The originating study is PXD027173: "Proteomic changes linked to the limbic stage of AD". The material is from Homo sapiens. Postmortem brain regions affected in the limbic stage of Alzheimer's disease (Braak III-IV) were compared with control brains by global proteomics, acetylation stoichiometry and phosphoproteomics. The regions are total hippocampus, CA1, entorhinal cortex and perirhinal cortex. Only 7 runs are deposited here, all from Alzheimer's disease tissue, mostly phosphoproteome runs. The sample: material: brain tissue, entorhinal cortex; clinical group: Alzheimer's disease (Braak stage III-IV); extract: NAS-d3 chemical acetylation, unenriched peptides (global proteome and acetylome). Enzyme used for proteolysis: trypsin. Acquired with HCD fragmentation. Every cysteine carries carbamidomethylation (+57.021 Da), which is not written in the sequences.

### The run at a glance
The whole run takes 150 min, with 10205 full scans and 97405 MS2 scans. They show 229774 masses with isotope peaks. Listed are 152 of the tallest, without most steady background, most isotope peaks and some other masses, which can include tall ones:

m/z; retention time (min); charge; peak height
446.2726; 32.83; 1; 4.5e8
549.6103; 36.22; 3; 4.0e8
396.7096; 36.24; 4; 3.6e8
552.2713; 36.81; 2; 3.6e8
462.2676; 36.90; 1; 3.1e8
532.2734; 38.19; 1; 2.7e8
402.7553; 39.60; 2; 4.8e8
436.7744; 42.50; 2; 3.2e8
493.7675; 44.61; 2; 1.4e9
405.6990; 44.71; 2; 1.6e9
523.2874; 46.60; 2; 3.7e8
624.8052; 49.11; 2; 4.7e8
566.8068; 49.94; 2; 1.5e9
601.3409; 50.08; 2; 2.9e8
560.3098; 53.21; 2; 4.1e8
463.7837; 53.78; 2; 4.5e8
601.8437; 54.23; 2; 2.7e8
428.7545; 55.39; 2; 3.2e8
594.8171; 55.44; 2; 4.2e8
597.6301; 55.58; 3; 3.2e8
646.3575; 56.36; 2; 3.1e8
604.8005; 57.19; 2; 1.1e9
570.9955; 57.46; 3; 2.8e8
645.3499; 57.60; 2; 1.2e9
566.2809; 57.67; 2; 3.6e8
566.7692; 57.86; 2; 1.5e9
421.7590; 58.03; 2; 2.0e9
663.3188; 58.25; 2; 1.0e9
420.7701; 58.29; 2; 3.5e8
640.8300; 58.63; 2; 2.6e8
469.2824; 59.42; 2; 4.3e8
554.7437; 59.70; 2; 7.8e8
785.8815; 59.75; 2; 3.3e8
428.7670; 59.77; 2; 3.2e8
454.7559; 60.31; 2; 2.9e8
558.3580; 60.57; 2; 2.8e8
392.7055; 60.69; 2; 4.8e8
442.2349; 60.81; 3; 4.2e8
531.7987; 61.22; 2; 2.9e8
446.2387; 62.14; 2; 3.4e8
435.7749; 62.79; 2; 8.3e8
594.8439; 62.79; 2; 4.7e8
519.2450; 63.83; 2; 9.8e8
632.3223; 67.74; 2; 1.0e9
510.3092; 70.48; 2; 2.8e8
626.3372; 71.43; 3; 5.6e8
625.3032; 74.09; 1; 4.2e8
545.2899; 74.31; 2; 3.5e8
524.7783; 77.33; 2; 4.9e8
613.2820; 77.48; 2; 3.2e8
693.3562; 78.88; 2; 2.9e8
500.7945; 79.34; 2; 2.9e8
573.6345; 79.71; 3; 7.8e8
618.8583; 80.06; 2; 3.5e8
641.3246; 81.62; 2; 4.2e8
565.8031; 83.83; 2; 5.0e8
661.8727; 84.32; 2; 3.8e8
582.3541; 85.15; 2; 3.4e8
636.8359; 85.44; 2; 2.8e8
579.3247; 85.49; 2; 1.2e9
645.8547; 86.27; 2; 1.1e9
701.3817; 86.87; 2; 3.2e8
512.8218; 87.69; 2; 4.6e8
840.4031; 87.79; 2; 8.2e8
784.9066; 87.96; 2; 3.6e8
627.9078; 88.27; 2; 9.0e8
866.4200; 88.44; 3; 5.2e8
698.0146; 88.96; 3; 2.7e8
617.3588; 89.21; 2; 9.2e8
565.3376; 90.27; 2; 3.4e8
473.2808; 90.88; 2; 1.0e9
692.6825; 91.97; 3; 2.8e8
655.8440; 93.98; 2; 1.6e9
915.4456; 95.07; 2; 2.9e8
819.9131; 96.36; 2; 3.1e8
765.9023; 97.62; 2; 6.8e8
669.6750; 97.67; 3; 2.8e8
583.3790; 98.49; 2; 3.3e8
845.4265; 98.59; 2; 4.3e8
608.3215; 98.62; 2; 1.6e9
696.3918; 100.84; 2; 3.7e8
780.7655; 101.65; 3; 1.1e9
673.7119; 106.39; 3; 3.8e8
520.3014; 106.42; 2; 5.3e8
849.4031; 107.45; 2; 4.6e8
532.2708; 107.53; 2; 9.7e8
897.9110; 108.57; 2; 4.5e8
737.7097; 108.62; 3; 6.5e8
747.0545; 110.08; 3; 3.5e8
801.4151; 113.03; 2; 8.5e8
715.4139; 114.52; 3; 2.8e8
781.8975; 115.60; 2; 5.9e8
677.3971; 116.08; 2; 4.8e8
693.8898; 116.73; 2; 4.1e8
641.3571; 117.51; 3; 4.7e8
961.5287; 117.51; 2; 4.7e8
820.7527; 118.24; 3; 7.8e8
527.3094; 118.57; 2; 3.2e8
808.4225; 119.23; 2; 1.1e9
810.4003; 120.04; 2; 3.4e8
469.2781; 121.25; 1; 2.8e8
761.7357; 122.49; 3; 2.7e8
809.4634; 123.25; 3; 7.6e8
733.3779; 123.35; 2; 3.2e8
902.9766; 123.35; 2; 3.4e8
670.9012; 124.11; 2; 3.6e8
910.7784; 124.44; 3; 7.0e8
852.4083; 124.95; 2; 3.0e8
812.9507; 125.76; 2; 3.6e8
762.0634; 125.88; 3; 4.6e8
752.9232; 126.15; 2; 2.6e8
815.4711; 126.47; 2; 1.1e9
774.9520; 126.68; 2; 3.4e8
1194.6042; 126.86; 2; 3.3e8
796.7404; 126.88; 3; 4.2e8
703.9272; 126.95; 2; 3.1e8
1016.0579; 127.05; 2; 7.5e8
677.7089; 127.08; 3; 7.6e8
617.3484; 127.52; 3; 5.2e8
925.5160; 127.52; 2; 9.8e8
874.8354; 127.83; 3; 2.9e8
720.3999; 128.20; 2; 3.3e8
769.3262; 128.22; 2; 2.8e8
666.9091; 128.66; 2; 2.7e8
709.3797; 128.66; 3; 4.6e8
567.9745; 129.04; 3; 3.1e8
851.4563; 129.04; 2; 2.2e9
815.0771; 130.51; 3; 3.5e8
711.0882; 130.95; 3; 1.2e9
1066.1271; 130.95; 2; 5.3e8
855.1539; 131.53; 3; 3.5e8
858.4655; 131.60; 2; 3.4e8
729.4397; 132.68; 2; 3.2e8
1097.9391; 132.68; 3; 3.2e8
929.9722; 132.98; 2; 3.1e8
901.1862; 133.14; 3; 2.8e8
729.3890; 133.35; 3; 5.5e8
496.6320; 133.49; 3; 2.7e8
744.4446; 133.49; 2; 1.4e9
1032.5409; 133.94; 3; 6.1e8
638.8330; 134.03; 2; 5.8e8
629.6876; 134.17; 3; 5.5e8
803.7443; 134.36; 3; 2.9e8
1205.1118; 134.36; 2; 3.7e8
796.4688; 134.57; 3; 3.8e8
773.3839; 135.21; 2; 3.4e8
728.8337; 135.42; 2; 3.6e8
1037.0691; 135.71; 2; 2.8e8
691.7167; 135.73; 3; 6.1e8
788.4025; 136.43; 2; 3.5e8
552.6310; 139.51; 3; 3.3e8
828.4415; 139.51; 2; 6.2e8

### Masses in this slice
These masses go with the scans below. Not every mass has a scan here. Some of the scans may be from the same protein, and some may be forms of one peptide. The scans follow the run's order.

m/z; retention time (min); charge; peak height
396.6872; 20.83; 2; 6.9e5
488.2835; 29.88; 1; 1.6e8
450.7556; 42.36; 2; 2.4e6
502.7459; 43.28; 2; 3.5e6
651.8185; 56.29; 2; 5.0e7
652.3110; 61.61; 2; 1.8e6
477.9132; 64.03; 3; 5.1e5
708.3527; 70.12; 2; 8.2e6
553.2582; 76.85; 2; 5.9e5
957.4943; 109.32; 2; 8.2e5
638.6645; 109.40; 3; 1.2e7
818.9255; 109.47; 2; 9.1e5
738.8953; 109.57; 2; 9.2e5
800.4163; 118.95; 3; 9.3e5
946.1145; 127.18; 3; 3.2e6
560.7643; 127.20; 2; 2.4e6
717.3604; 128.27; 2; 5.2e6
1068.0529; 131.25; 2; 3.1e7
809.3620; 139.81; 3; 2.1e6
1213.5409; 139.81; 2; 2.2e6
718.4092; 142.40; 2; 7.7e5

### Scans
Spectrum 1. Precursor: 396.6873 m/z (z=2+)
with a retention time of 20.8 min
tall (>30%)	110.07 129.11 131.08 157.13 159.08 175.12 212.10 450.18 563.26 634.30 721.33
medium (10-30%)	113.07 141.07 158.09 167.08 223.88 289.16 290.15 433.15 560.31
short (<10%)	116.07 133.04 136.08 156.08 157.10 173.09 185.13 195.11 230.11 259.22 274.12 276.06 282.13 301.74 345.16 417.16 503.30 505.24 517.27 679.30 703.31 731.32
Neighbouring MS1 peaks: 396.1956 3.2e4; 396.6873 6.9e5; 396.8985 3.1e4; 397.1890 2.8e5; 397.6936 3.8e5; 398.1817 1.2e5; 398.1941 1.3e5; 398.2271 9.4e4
Top hit: ASALCDR - 0.99
Ions assigned: a_2 131.08; imm. C(cam) 133.04; b_2-H2O 141.07; internal AL-CO 157.13; y_1-NH3 158.09; b_2 159.08; y_1 175.12; internal AL 185.13; b_3-H2O 212.10; b_3 230.11; internal LC 274.12; internal CD 276.06; y_4²⁺ 282.13; y_2 290.15; internal ALC 345.16; y_3-NH3 433.15; y_3 450.18; y_4 563.26; y_5 634.30; y_6 721.33

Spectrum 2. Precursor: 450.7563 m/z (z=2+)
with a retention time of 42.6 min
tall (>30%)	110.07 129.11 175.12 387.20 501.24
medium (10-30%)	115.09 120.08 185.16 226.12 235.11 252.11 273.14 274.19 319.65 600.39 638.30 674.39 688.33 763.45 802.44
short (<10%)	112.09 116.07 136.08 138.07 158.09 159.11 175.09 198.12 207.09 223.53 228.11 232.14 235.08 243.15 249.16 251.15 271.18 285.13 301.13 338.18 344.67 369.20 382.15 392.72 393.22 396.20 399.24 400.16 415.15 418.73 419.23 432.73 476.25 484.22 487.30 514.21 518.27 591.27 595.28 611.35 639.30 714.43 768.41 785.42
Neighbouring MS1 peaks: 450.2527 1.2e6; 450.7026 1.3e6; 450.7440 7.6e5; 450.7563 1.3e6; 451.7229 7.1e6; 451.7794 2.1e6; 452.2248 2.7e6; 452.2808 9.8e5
Top hit: YHLQALR - 0.15; HYLQALR - 0.15
Ions assigned under the best match: imm. H 110.07; imm. R-NH3 112.09; imm. Y 136.08; y_1-NH3 158.09; y_1 175.12; y_2-NH3 271.18; a_2 273.14; b_2 301.13; b_3-H2O 396.20; y_4 487.30; y_5 600.39

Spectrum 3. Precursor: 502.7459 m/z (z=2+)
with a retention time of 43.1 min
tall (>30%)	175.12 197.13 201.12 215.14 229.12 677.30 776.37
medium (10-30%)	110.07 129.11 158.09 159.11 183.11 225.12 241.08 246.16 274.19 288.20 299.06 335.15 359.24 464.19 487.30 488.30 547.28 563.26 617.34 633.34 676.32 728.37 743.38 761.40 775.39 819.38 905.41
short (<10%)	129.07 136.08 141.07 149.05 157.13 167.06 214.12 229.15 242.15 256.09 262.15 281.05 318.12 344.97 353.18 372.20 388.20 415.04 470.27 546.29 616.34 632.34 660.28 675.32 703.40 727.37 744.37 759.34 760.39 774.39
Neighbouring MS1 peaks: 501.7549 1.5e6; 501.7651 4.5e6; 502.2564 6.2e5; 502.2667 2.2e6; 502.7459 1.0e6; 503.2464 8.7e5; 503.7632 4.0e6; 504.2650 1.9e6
Top hit: VEVNVECR - 0.99
Ions assigned: y_1-NH3 158.09; y_1 175.12; a_2 201.12; internal VN 214.12; b_2 229.12; y_2-NH3 318.12; y_2 335.15; y_3 464.19; y_4 563.26; y_5-NH3 660.28; y_5 677.30; y_6-NH3 759.34; y_6 776.37; y_7 905.41

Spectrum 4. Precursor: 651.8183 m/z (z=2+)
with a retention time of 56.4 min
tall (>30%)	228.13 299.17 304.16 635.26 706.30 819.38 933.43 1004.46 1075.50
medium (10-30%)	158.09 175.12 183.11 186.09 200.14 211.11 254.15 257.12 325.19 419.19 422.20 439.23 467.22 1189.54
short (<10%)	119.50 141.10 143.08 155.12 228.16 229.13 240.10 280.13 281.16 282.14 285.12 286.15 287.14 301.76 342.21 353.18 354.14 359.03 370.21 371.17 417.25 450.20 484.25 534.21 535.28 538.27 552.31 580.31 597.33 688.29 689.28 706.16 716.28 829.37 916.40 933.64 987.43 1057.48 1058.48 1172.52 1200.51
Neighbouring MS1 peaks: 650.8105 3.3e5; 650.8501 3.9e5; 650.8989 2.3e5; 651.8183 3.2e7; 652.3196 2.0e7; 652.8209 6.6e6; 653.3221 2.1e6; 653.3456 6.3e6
Top hit: INAANIATDDER - 0.99
Ions assigned: internal AA 143.08; y_1-NH3 158.09; y_1 175.12; internal NA 186.09; a_2 200.14; b_2-NH3 211.11; b_2 228.13; internal NAA 257.12; b_3-H2O 281.16; b_3-NH3 282.14; y_2-H2O 286.15; y_2-NH3 287.14; b_3 299.17; y_2 304.16; a_4 342.21; b_4-NH3 353.18; b_4 370.21; internal NAAN 371.17; y_3 419.19; b_5 484.25; y_4 534.21; b_6-NH3 580.31; b_6 597.33; y_5 635.26; y_6-H2O 688.29; y_6-NH3 689.28; y_6 706.30; y_7 819.38; y_8-NH3 916.40; y_8 933.43; y_9-NH3 987.43; y_9 1004.46; y_10-H2O 1057.48; y_10-NH3 1058.48; y_10 1075.50; y_11-NH3 1172.52; y_11 1189.54

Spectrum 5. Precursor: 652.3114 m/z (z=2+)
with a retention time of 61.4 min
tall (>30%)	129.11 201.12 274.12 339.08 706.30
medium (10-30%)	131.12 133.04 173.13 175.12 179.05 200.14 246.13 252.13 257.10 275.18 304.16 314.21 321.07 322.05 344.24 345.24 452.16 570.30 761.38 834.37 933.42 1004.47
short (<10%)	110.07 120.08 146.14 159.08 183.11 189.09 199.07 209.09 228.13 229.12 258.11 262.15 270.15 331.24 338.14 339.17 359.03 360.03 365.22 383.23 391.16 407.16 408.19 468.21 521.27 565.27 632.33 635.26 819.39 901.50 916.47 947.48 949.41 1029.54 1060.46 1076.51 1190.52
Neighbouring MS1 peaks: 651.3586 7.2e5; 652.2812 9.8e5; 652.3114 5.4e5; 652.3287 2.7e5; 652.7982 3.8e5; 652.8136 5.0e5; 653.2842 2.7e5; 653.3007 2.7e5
Against scan 4, this peptide measures about 0.99 Da heavier. Recurring here: scan 4's y_1, y_2, y_5, y_6, y_7, y_8 and y_9. Shifted by that mass: that scan's b_2 to 229.12, y_11 to 1190.52.
Top hit: IN[Deamidated]AANIATDDER - 0.99
Ions assigned: y_1 175.12; a_2 201.12; b_2 229.12; y_2 304.16; b_5-NH3 468.21; y_5 635.26; y_6 706.30; y_7 819.39; y_8 933.42; y_9 1004.47; y_11 1190.52

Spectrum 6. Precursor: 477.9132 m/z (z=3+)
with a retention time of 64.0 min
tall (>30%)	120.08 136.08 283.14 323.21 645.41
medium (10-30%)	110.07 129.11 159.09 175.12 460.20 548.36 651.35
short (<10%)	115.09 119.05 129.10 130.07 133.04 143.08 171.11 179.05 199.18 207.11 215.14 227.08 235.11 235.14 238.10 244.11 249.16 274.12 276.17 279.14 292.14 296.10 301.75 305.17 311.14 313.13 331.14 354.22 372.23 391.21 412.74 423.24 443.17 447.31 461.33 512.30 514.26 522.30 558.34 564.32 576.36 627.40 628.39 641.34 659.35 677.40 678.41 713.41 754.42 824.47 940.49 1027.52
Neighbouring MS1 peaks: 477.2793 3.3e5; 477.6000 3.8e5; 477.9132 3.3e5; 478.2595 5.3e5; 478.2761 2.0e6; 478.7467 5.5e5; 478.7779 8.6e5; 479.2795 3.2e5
Top hit: AAYVSGELEHVTR - 0.95
Ions assigned: imm. H 110.07; a_2 115.09; imm. Y 136.08; b_2 143.08; y_1 175.12; y_2 276.17; y_4 512.30; y_9²⁺ 514.26; y_5 641.34; y_6 754.42; y_8 940.49; y_9 1027.52

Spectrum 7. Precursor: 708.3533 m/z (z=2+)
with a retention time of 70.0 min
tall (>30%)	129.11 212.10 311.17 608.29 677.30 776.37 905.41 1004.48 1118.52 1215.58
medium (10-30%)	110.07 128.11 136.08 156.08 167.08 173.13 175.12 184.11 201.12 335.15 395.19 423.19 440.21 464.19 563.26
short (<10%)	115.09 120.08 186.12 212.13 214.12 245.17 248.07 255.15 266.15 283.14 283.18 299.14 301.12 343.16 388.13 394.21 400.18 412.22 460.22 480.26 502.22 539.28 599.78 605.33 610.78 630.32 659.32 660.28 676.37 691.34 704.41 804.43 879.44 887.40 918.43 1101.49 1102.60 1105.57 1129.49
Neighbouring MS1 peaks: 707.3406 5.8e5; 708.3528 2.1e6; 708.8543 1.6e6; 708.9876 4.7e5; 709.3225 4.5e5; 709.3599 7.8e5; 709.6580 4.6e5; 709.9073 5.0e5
Relative to scan 3, the neutral mass is about 411.21 Da heavier. Recurring here: scan 3's y_1, y_2, y_3, y_4, y_5, y_6 and y_7.
Top hit: VTPNVEVNVECR - 0.99
Ions assigned: a_2 173.13; y_1 175.12; internal PN-CO 184.11; internal NV-CO 186.12; b_2 201.12; internal PN 212.10; internal NV 214.12; internal PNV 311.17; y_2 335.15; internal NVE 343.16; b_4-H2O 394.21; b_4-NH3 395.19; b_4 412.22; internal PNVE 440.21; y_3 464.19; internal PNVEV 539.28; y_4 563.26; y_10-NH3²⁺ 599.78; y_10²⁺ 608.29; y_5-NH3 660.28; y_5 677.30; y_6 776.37; y_7-H2O 887.40; y_7 905.41; y_8 1004.48; y_9-NH3 1101.49; y_9 1118.52; y_10 1215.58

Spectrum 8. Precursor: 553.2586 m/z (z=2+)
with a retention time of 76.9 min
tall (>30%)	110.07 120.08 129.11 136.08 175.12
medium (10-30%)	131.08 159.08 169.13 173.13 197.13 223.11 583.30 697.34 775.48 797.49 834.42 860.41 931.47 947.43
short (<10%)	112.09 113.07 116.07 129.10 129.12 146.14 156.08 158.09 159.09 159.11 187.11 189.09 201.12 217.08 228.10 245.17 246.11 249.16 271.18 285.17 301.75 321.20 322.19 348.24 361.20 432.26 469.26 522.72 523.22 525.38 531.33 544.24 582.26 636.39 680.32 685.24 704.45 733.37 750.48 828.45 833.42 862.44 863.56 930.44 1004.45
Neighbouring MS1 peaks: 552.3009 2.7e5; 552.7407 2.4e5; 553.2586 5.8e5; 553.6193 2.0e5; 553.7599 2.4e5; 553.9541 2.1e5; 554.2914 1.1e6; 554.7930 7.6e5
Top hit: TGSYNNFFR - 0.99
Ions assigned: imm. R-NH3 112.09; imm. F 120.08; a_2 131.08; imm. Y 136.08; y_1-NH3 158.09; b_2 159.08; y_1 175.12; b_3-H2O 228.10; b_3 246.11; y_2 322.19; y_3 469.26; b_5 523.22; y_4 583.30; y_5-NH3 680.32; y_5 697.34; y_6 860.41; y_7 947.43; y_8 1004.45

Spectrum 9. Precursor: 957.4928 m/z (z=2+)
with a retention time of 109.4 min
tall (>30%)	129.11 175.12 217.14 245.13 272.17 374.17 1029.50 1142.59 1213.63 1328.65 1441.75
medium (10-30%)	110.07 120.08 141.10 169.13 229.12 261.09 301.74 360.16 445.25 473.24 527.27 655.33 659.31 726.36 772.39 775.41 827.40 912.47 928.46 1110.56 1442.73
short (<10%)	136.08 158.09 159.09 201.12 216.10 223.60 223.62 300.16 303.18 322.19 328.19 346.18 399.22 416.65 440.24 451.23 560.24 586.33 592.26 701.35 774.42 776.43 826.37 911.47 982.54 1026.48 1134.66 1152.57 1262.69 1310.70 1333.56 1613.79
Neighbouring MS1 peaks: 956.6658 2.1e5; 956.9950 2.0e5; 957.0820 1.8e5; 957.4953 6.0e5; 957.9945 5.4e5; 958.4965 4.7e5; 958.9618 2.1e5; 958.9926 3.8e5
Top hit: IMEVIDAITTTAQSHQR - 0.99
Ions assigned: imm. H 110.07; y_1-NH3 158.09; y_1 175.12; internal EV-CO 201.12; internal QS 216.10; a_2 217.14; internal EV 229.12; b_2 245.13; internal ME 261.09; internal IDA 300.16; y_2 303.18; internal VID 328.19; a_3 346.18; internal MEV 360.16; b_3 374.17; internal VIDA 399.22; y_3 440.24; a_4 445.25; b_4 473.24; y_4 527.27; b_5 586.33; y_5 655.33; b_6 701.35; y_6 726.36; b_7 772.39; y_7 827.40; y_8 928.46; y_9 1029.50; y_10 1142.59; y_11 1213.63; y_12 1328.65; y_13 1441.75

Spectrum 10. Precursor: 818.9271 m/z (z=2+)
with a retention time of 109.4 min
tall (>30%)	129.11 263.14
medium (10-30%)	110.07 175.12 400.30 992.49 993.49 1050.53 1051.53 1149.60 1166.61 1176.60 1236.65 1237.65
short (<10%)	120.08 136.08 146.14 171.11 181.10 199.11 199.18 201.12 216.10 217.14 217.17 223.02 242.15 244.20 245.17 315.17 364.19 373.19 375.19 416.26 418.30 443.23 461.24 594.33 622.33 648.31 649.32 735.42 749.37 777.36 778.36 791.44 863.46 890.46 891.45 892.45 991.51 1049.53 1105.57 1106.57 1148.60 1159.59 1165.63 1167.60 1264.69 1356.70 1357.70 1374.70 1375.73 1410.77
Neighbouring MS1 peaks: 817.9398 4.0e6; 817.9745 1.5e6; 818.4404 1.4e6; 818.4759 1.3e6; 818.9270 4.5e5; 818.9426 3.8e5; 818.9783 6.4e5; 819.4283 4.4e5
Top hit: TNVLGHLQQGGAPTPF - 0.99
Ions assigned: imm. H 110.07; imm. F 120.08; b_2 216.10; y_2 263.14; b_3 315.17; y_3 364.19; y_4-H2O 443.23; y_4 461.24; a_6 594.33; b_6 622.33; b_7 735.42; b_8 863.46; b_9 991.51; b_11 1105.57; b_11+i 1106.57; b_12-NH3 1159.59; b_12 1176.60; b_14-H2O 1356.70; b_14-NH3 1357.70; b_14 1374.70

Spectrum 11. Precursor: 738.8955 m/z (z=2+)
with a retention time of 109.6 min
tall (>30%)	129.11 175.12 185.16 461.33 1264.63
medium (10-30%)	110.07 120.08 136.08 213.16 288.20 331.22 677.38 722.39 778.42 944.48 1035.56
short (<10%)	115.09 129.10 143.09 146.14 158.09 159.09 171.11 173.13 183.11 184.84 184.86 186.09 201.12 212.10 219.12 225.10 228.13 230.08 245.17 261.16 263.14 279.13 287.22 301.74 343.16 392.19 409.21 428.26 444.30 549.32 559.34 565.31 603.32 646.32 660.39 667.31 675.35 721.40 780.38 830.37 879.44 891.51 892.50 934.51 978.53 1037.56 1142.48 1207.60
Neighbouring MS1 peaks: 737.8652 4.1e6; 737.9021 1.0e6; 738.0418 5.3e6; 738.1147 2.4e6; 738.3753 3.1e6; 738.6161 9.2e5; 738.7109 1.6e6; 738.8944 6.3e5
Top hit: VIGGDGSLTGANLFR - 0.50; VIGGDGSLTGANIFR - 0.50
Ions assigned under the best match: imm. F 120.08; y_1-NH3 158.09; y_1 175.12; a_2 185.16; b_2 213.16; internal IGG 228.13; internal GGD 230.08; internal IGGD 343.16; y_4 549.32; y_5-NH3 603.32; y_6 677.38; y_7 778.42; y_8 891.51; y_9 978.53; y_10 1035.56; y_12 1207.60; y_13 1264.63

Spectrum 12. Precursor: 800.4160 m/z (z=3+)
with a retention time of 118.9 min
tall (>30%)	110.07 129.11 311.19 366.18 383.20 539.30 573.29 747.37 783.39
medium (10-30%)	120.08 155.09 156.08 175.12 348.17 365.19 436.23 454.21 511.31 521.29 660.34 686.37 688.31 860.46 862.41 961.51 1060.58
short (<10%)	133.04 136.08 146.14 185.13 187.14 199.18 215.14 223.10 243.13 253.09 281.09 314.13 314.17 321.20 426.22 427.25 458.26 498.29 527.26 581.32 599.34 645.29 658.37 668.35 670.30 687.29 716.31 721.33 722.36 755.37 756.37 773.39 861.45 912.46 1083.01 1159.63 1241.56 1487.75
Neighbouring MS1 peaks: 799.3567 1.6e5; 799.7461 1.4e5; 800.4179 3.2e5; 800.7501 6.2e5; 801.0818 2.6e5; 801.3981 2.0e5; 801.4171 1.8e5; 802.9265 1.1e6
Top hit: ALLEATPDTPACVVTLSGNQSVR - 0.99
Ions assigned: imm. C(cam) 133.04; y_1 175.12; b_2 185.13; y_7-H2O²⁺ 365.19; b_4 427.25; b_5 498.29; b_6-H2O 581.32; b_6 599.34; y_6 660.34; y_7 747.37; y_8 860.46; b_9 912.46; y_9 961.51; y_10 1060.58; y_11 1159.63; y_14 1487.75

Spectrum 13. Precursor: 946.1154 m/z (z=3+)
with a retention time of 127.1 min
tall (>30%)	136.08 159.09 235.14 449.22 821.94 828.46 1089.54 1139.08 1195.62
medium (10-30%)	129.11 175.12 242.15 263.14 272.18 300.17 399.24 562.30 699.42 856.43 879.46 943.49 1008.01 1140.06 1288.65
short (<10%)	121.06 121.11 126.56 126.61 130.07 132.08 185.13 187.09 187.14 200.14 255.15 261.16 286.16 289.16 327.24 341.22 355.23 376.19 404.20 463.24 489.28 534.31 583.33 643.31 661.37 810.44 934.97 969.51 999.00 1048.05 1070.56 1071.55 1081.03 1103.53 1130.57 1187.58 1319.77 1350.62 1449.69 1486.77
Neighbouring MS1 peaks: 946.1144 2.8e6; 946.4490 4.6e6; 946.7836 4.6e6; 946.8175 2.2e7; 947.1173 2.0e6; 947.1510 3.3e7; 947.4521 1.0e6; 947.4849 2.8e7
Top hit: IAGLVGSIDNDFCGTDMTIGTDSALHR - 0.90
Ions assigned: y_1 175.12; b_2 185.13; b_3 242.15; a_4 327.24; b_4 355.23; y_5 583.33; y_8 856.43; y_9 969.51; y_10 1070.56

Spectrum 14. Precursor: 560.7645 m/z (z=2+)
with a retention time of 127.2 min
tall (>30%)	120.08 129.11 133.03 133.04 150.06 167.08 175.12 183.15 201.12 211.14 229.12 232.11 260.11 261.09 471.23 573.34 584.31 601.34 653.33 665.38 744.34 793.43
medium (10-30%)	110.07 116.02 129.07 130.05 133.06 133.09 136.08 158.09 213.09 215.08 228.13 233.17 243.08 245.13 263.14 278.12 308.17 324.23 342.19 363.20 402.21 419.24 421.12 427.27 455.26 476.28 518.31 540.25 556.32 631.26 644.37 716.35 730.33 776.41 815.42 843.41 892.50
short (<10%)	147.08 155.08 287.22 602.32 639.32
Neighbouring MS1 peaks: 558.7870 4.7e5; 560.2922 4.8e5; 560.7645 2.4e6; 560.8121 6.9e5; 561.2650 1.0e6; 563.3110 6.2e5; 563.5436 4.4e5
Top hit: LPLMECVQM - 0.99
Ions assigned: imm. C(cam) 133.04; y_1 150.06; a_2 183.15; b_2 211.14; y_2-H2O 260.11; y_2-NH3 261.09; y_2 278.12; b_3 324.23; internal PLM 342.19; internal MEC 421.12; internal PLME 471.23; a_5 556.32; b_5 584.31; internal PLMEC 631.26; a_6 716.35; internal PLMECV 730.33; b_6 744.34; a_7 815.42; b_7 843.41

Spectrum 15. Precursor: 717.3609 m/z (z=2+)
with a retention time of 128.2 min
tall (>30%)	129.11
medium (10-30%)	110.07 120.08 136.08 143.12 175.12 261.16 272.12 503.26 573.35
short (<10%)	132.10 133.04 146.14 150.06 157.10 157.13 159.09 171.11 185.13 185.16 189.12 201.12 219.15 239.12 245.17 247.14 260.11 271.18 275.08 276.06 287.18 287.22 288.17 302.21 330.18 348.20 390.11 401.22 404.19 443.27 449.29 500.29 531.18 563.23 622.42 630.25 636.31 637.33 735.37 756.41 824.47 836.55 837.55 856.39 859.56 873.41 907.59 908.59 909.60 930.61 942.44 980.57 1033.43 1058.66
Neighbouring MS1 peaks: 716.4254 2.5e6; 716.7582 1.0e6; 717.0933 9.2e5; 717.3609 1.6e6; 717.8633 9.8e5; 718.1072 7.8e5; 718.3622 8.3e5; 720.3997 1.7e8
Top hit: VFANAPDSACVIGL - 0.90
Ions assigned: imm. F 120.08; y_1 132.10; imm. C(cam) 133.04; y_2-H2O 171.11; y_2 189.12; a_2 219.15; b_2 247.14; y_3 302.21; b_5 503.26; b_9-NH3 856.39; b_9 873.41; b_10 1033.43

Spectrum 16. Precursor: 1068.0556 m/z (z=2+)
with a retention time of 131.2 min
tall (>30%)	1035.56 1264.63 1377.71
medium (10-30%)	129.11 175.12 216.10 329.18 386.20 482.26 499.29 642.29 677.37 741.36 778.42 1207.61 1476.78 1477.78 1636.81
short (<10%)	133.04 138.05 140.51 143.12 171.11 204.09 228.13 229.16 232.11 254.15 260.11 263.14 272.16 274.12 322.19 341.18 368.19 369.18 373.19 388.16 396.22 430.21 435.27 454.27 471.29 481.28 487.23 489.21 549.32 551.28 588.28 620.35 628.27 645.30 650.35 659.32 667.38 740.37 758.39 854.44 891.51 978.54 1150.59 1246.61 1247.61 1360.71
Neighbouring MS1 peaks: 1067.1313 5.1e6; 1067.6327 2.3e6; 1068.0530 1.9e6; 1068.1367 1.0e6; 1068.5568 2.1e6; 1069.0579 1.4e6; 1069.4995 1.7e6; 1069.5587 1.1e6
Top hit: GITNLCVIGGDGSLTGANLFR - 0.50; GITNLCVIGGDGSLTGANIFR - 0.50
Ions assigned under the best match: imm. C(cam) 133.04; a_2 143.12; b_2 171.11; y_1 175.12; internal TN 216.10; internal NL 228.13; internal CV-CO 232.11; b_3-H2O 254.15; internal CV 260.11; b_3 272.16; internal LC 274.12; y_2 322.19; internal ITN 329.18; b_4-H2O 368.19; b_4-NH3 369.18; internal LCV 373.19; b_4 386.20; internal NLC 388.16; internal CVIG 430.21; y_3 435.27; a_5 471.29; b_5-H2O 481.28; b_5-NH3 482.26; internal TNLC 489.21; b_5 499.29; y_4 549.32; y_5 620.35; b_6-NH3 642.29; b_6 659.32; y_6 677.37; b_7-H2O 740.37; b_7-NH3 741.36; b_7 758.39; y_7 778.42; b_8-NH3 854.44; y_8 891.51; y_9 978.54; y_10 1035.56; y_11 1150.59; y_12 1207.61; y_13-H2O 1246.61; y_13-NH3 1247.61; y_13 1264.63; y_14 1377.71; y_15 1476.78; y_15+i 1477.78; y_16 1636.81

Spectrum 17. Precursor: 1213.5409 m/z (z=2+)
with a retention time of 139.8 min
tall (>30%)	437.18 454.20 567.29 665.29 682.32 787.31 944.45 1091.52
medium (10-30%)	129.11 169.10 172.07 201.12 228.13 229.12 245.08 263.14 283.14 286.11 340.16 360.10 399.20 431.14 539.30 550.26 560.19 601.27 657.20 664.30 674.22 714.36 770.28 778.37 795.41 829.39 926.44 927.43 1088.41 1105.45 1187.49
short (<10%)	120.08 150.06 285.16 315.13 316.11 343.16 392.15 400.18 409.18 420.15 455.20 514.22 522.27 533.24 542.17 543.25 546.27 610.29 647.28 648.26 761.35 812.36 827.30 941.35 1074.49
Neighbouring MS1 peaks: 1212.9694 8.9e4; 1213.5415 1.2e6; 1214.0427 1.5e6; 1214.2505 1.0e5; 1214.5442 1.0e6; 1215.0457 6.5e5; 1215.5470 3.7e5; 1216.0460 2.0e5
Top hit: DEDAENLGNFVMFPANGNIDLM - 0.99
Ions assigned: imm. F 120.08; y_1 150.06; internal PA 169.10; internal GN 172.07; internal ID-CO 201.12; internal NL 228.13; internal ID 229.12; b_2 245.08; y_2 263.14; internal PAN 283.14; internal NLG 285.16; internal NGN 286.11; internal AEN 315.13; internal EDA 316.11; internal PANG 340.16; internal NID 343.16; b_3 360.10; internal NLGN 399.20; internal GNID 400.18; b_4 431.14; internal PANGN 454.20; b_5-H2O 542.17; b_5 560.19; internal PANGNI 567.29; b_6-NH3 657.20; b_6 674.22; b_7-NH3 770.28; b_7 787.31; y_8-H2O 829.39; y_9-H2O 926.44; y_9-NH3 927.43; b_9-NH3 941.35; y_9 944.45; y_10-NH3 1074.49; b_10-NH3 1088.41; y_10 1091.52; b_10 1105.45; b_11-NH3 1187.49

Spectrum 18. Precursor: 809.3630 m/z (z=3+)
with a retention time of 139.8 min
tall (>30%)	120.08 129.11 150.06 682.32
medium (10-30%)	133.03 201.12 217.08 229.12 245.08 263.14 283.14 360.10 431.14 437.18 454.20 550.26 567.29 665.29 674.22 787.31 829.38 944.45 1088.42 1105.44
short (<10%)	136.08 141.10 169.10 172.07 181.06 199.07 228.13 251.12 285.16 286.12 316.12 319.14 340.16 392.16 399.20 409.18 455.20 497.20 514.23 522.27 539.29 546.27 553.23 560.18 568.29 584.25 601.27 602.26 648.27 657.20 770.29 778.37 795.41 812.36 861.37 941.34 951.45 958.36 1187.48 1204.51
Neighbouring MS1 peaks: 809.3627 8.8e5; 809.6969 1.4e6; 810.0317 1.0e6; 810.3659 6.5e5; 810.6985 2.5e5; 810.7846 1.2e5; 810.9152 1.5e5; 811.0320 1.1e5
The same neutral mass as scan 17, at another charge and at about the same time. Recurring here: that scan's b_4, b_5, b_6, b_7, b_10, y_1, y_2 and y_9.
Top hit: DEDAENLGNFVMFPANGNIDLM - 0.99
Ions assigned: imm. F 120.08; internal PA-CO 141.10; y_1 150.06; internal PA 169.10; internal GN 172.07; internal ID-CO 201.12; a_2 217.08; internal NL 228.13; internal ID 229.12; b_2 245.08; y_2 263.14; internal PAN 283.14; internal NLG 285.16; internal NGN 286.12; internal EDA 316.12; internal GNF 319.14; internal PANG 340.16; b_3 360.10; internal NLGN 399.20; b_4 431.14; internal PANGN 454.20; b_5 560.18; internal PANGNI 567.29; b_6-NH3 657.20; b_6 674.22; b_7-NH3 770.29; b_7 787.31; y_8-H2O 829.38; b_9-NH3 941.34; y_9 944.45; b_10-NH3 1088.42; b_10 1105.44; b_11-NH3 1187.48; b_11 1204.51

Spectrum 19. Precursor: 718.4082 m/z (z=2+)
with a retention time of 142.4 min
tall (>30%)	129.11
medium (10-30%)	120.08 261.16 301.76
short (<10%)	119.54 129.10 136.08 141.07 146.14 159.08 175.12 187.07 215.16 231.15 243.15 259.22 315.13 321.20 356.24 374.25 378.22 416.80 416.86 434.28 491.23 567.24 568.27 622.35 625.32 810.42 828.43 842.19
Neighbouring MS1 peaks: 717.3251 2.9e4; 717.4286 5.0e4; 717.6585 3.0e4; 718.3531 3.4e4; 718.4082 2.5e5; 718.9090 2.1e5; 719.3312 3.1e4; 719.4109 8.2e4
Top hit: unidentified

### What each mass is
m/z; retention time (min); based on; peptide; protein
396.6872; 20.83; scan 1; ASALCDR; PPP2R2A (or a close relative)
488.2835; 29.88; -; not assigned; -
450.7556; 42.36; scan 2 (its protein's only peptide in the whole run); YHLQALR (only a guess); ANAPC1, if the peptide is right (rests on one peptide)
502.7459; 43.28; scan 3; VEVNVECR; ATP1B2
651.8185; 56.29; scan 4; INAANIATDDER; ATP1B2
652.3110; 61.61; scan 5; IN[Deamidated]AANIATDDER; ATP1B2
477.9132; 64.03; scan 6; AAYVSGELEHVTR; PFKL
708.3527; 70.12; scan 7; VTPNVEVNVECR; ATP1B2
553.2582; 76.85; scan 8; TGSYNNFFR; PPP2R2A (or a close relative)
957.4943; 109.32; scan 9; IMEVIDAITTTAQSHQR; PFKL
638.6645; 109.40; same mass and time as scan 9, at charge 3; IMEVIDAITTTAQSHQR; PFKL
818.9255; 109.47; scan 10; TNVLGHLQQGGAPTPF; PFKL
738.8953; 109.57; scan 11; VIGGDGSLTGANLFR (I or L uncertain); PFKL (or a close relative)
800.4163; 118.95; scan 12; ALLEATPDTPACVVTLSGNQSVR; PFKL
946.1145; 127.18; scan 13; IAGLVGSIDNDFCGTDMTIGTDSALHR; PFKL
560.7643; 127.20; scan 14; LPLMECVQM; PFKL (or a close relative)
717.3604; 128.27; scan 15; VFANAPDSACVIGL; PFKL
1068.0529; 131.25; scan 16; GITNLCVIGGDGSLTGANLFR (I or L uncertain); PFKL (or a close relative)
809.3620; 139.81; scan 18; DEDAENLGNFVMFPANGNIDLM; ATP1B2
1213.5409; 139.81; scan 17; DEDAENLGNFVMFPANGNIDLM; ATP1B2
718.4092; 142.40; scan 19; not assigned; -

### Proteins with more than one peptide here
- Scans 1 and 8: 2 peptides of Serine/threonine-protein phosphatase 2A 55 kDa regulatory subunit B alpha isoform (PPP2R2A, P63151). These scans cover residues 258-264 and 359-367 of its 447 residues. Each could also come from a close relative.
- Scans 3, 4, 5, 7, 17 and 18: 4 peptides of Sodium/potassium-transporting ATPase subunit beta-2 (ATP1B2, P14415). These scans cover residues 205-226 and 251-274 of its 290 residues.
- Scans 6, 9, 10, 11, 12, 13, 14, 15 and 16: 9 peptides of ATP-dependent 6-phosphofructokinase, liver type (PFKL, P17858). These scans cover residues 109-129, 158-201, 323-354, 655-670, 699-712 and 759-771 of its 780 residues. 3 of the peptides could also come from a close relative.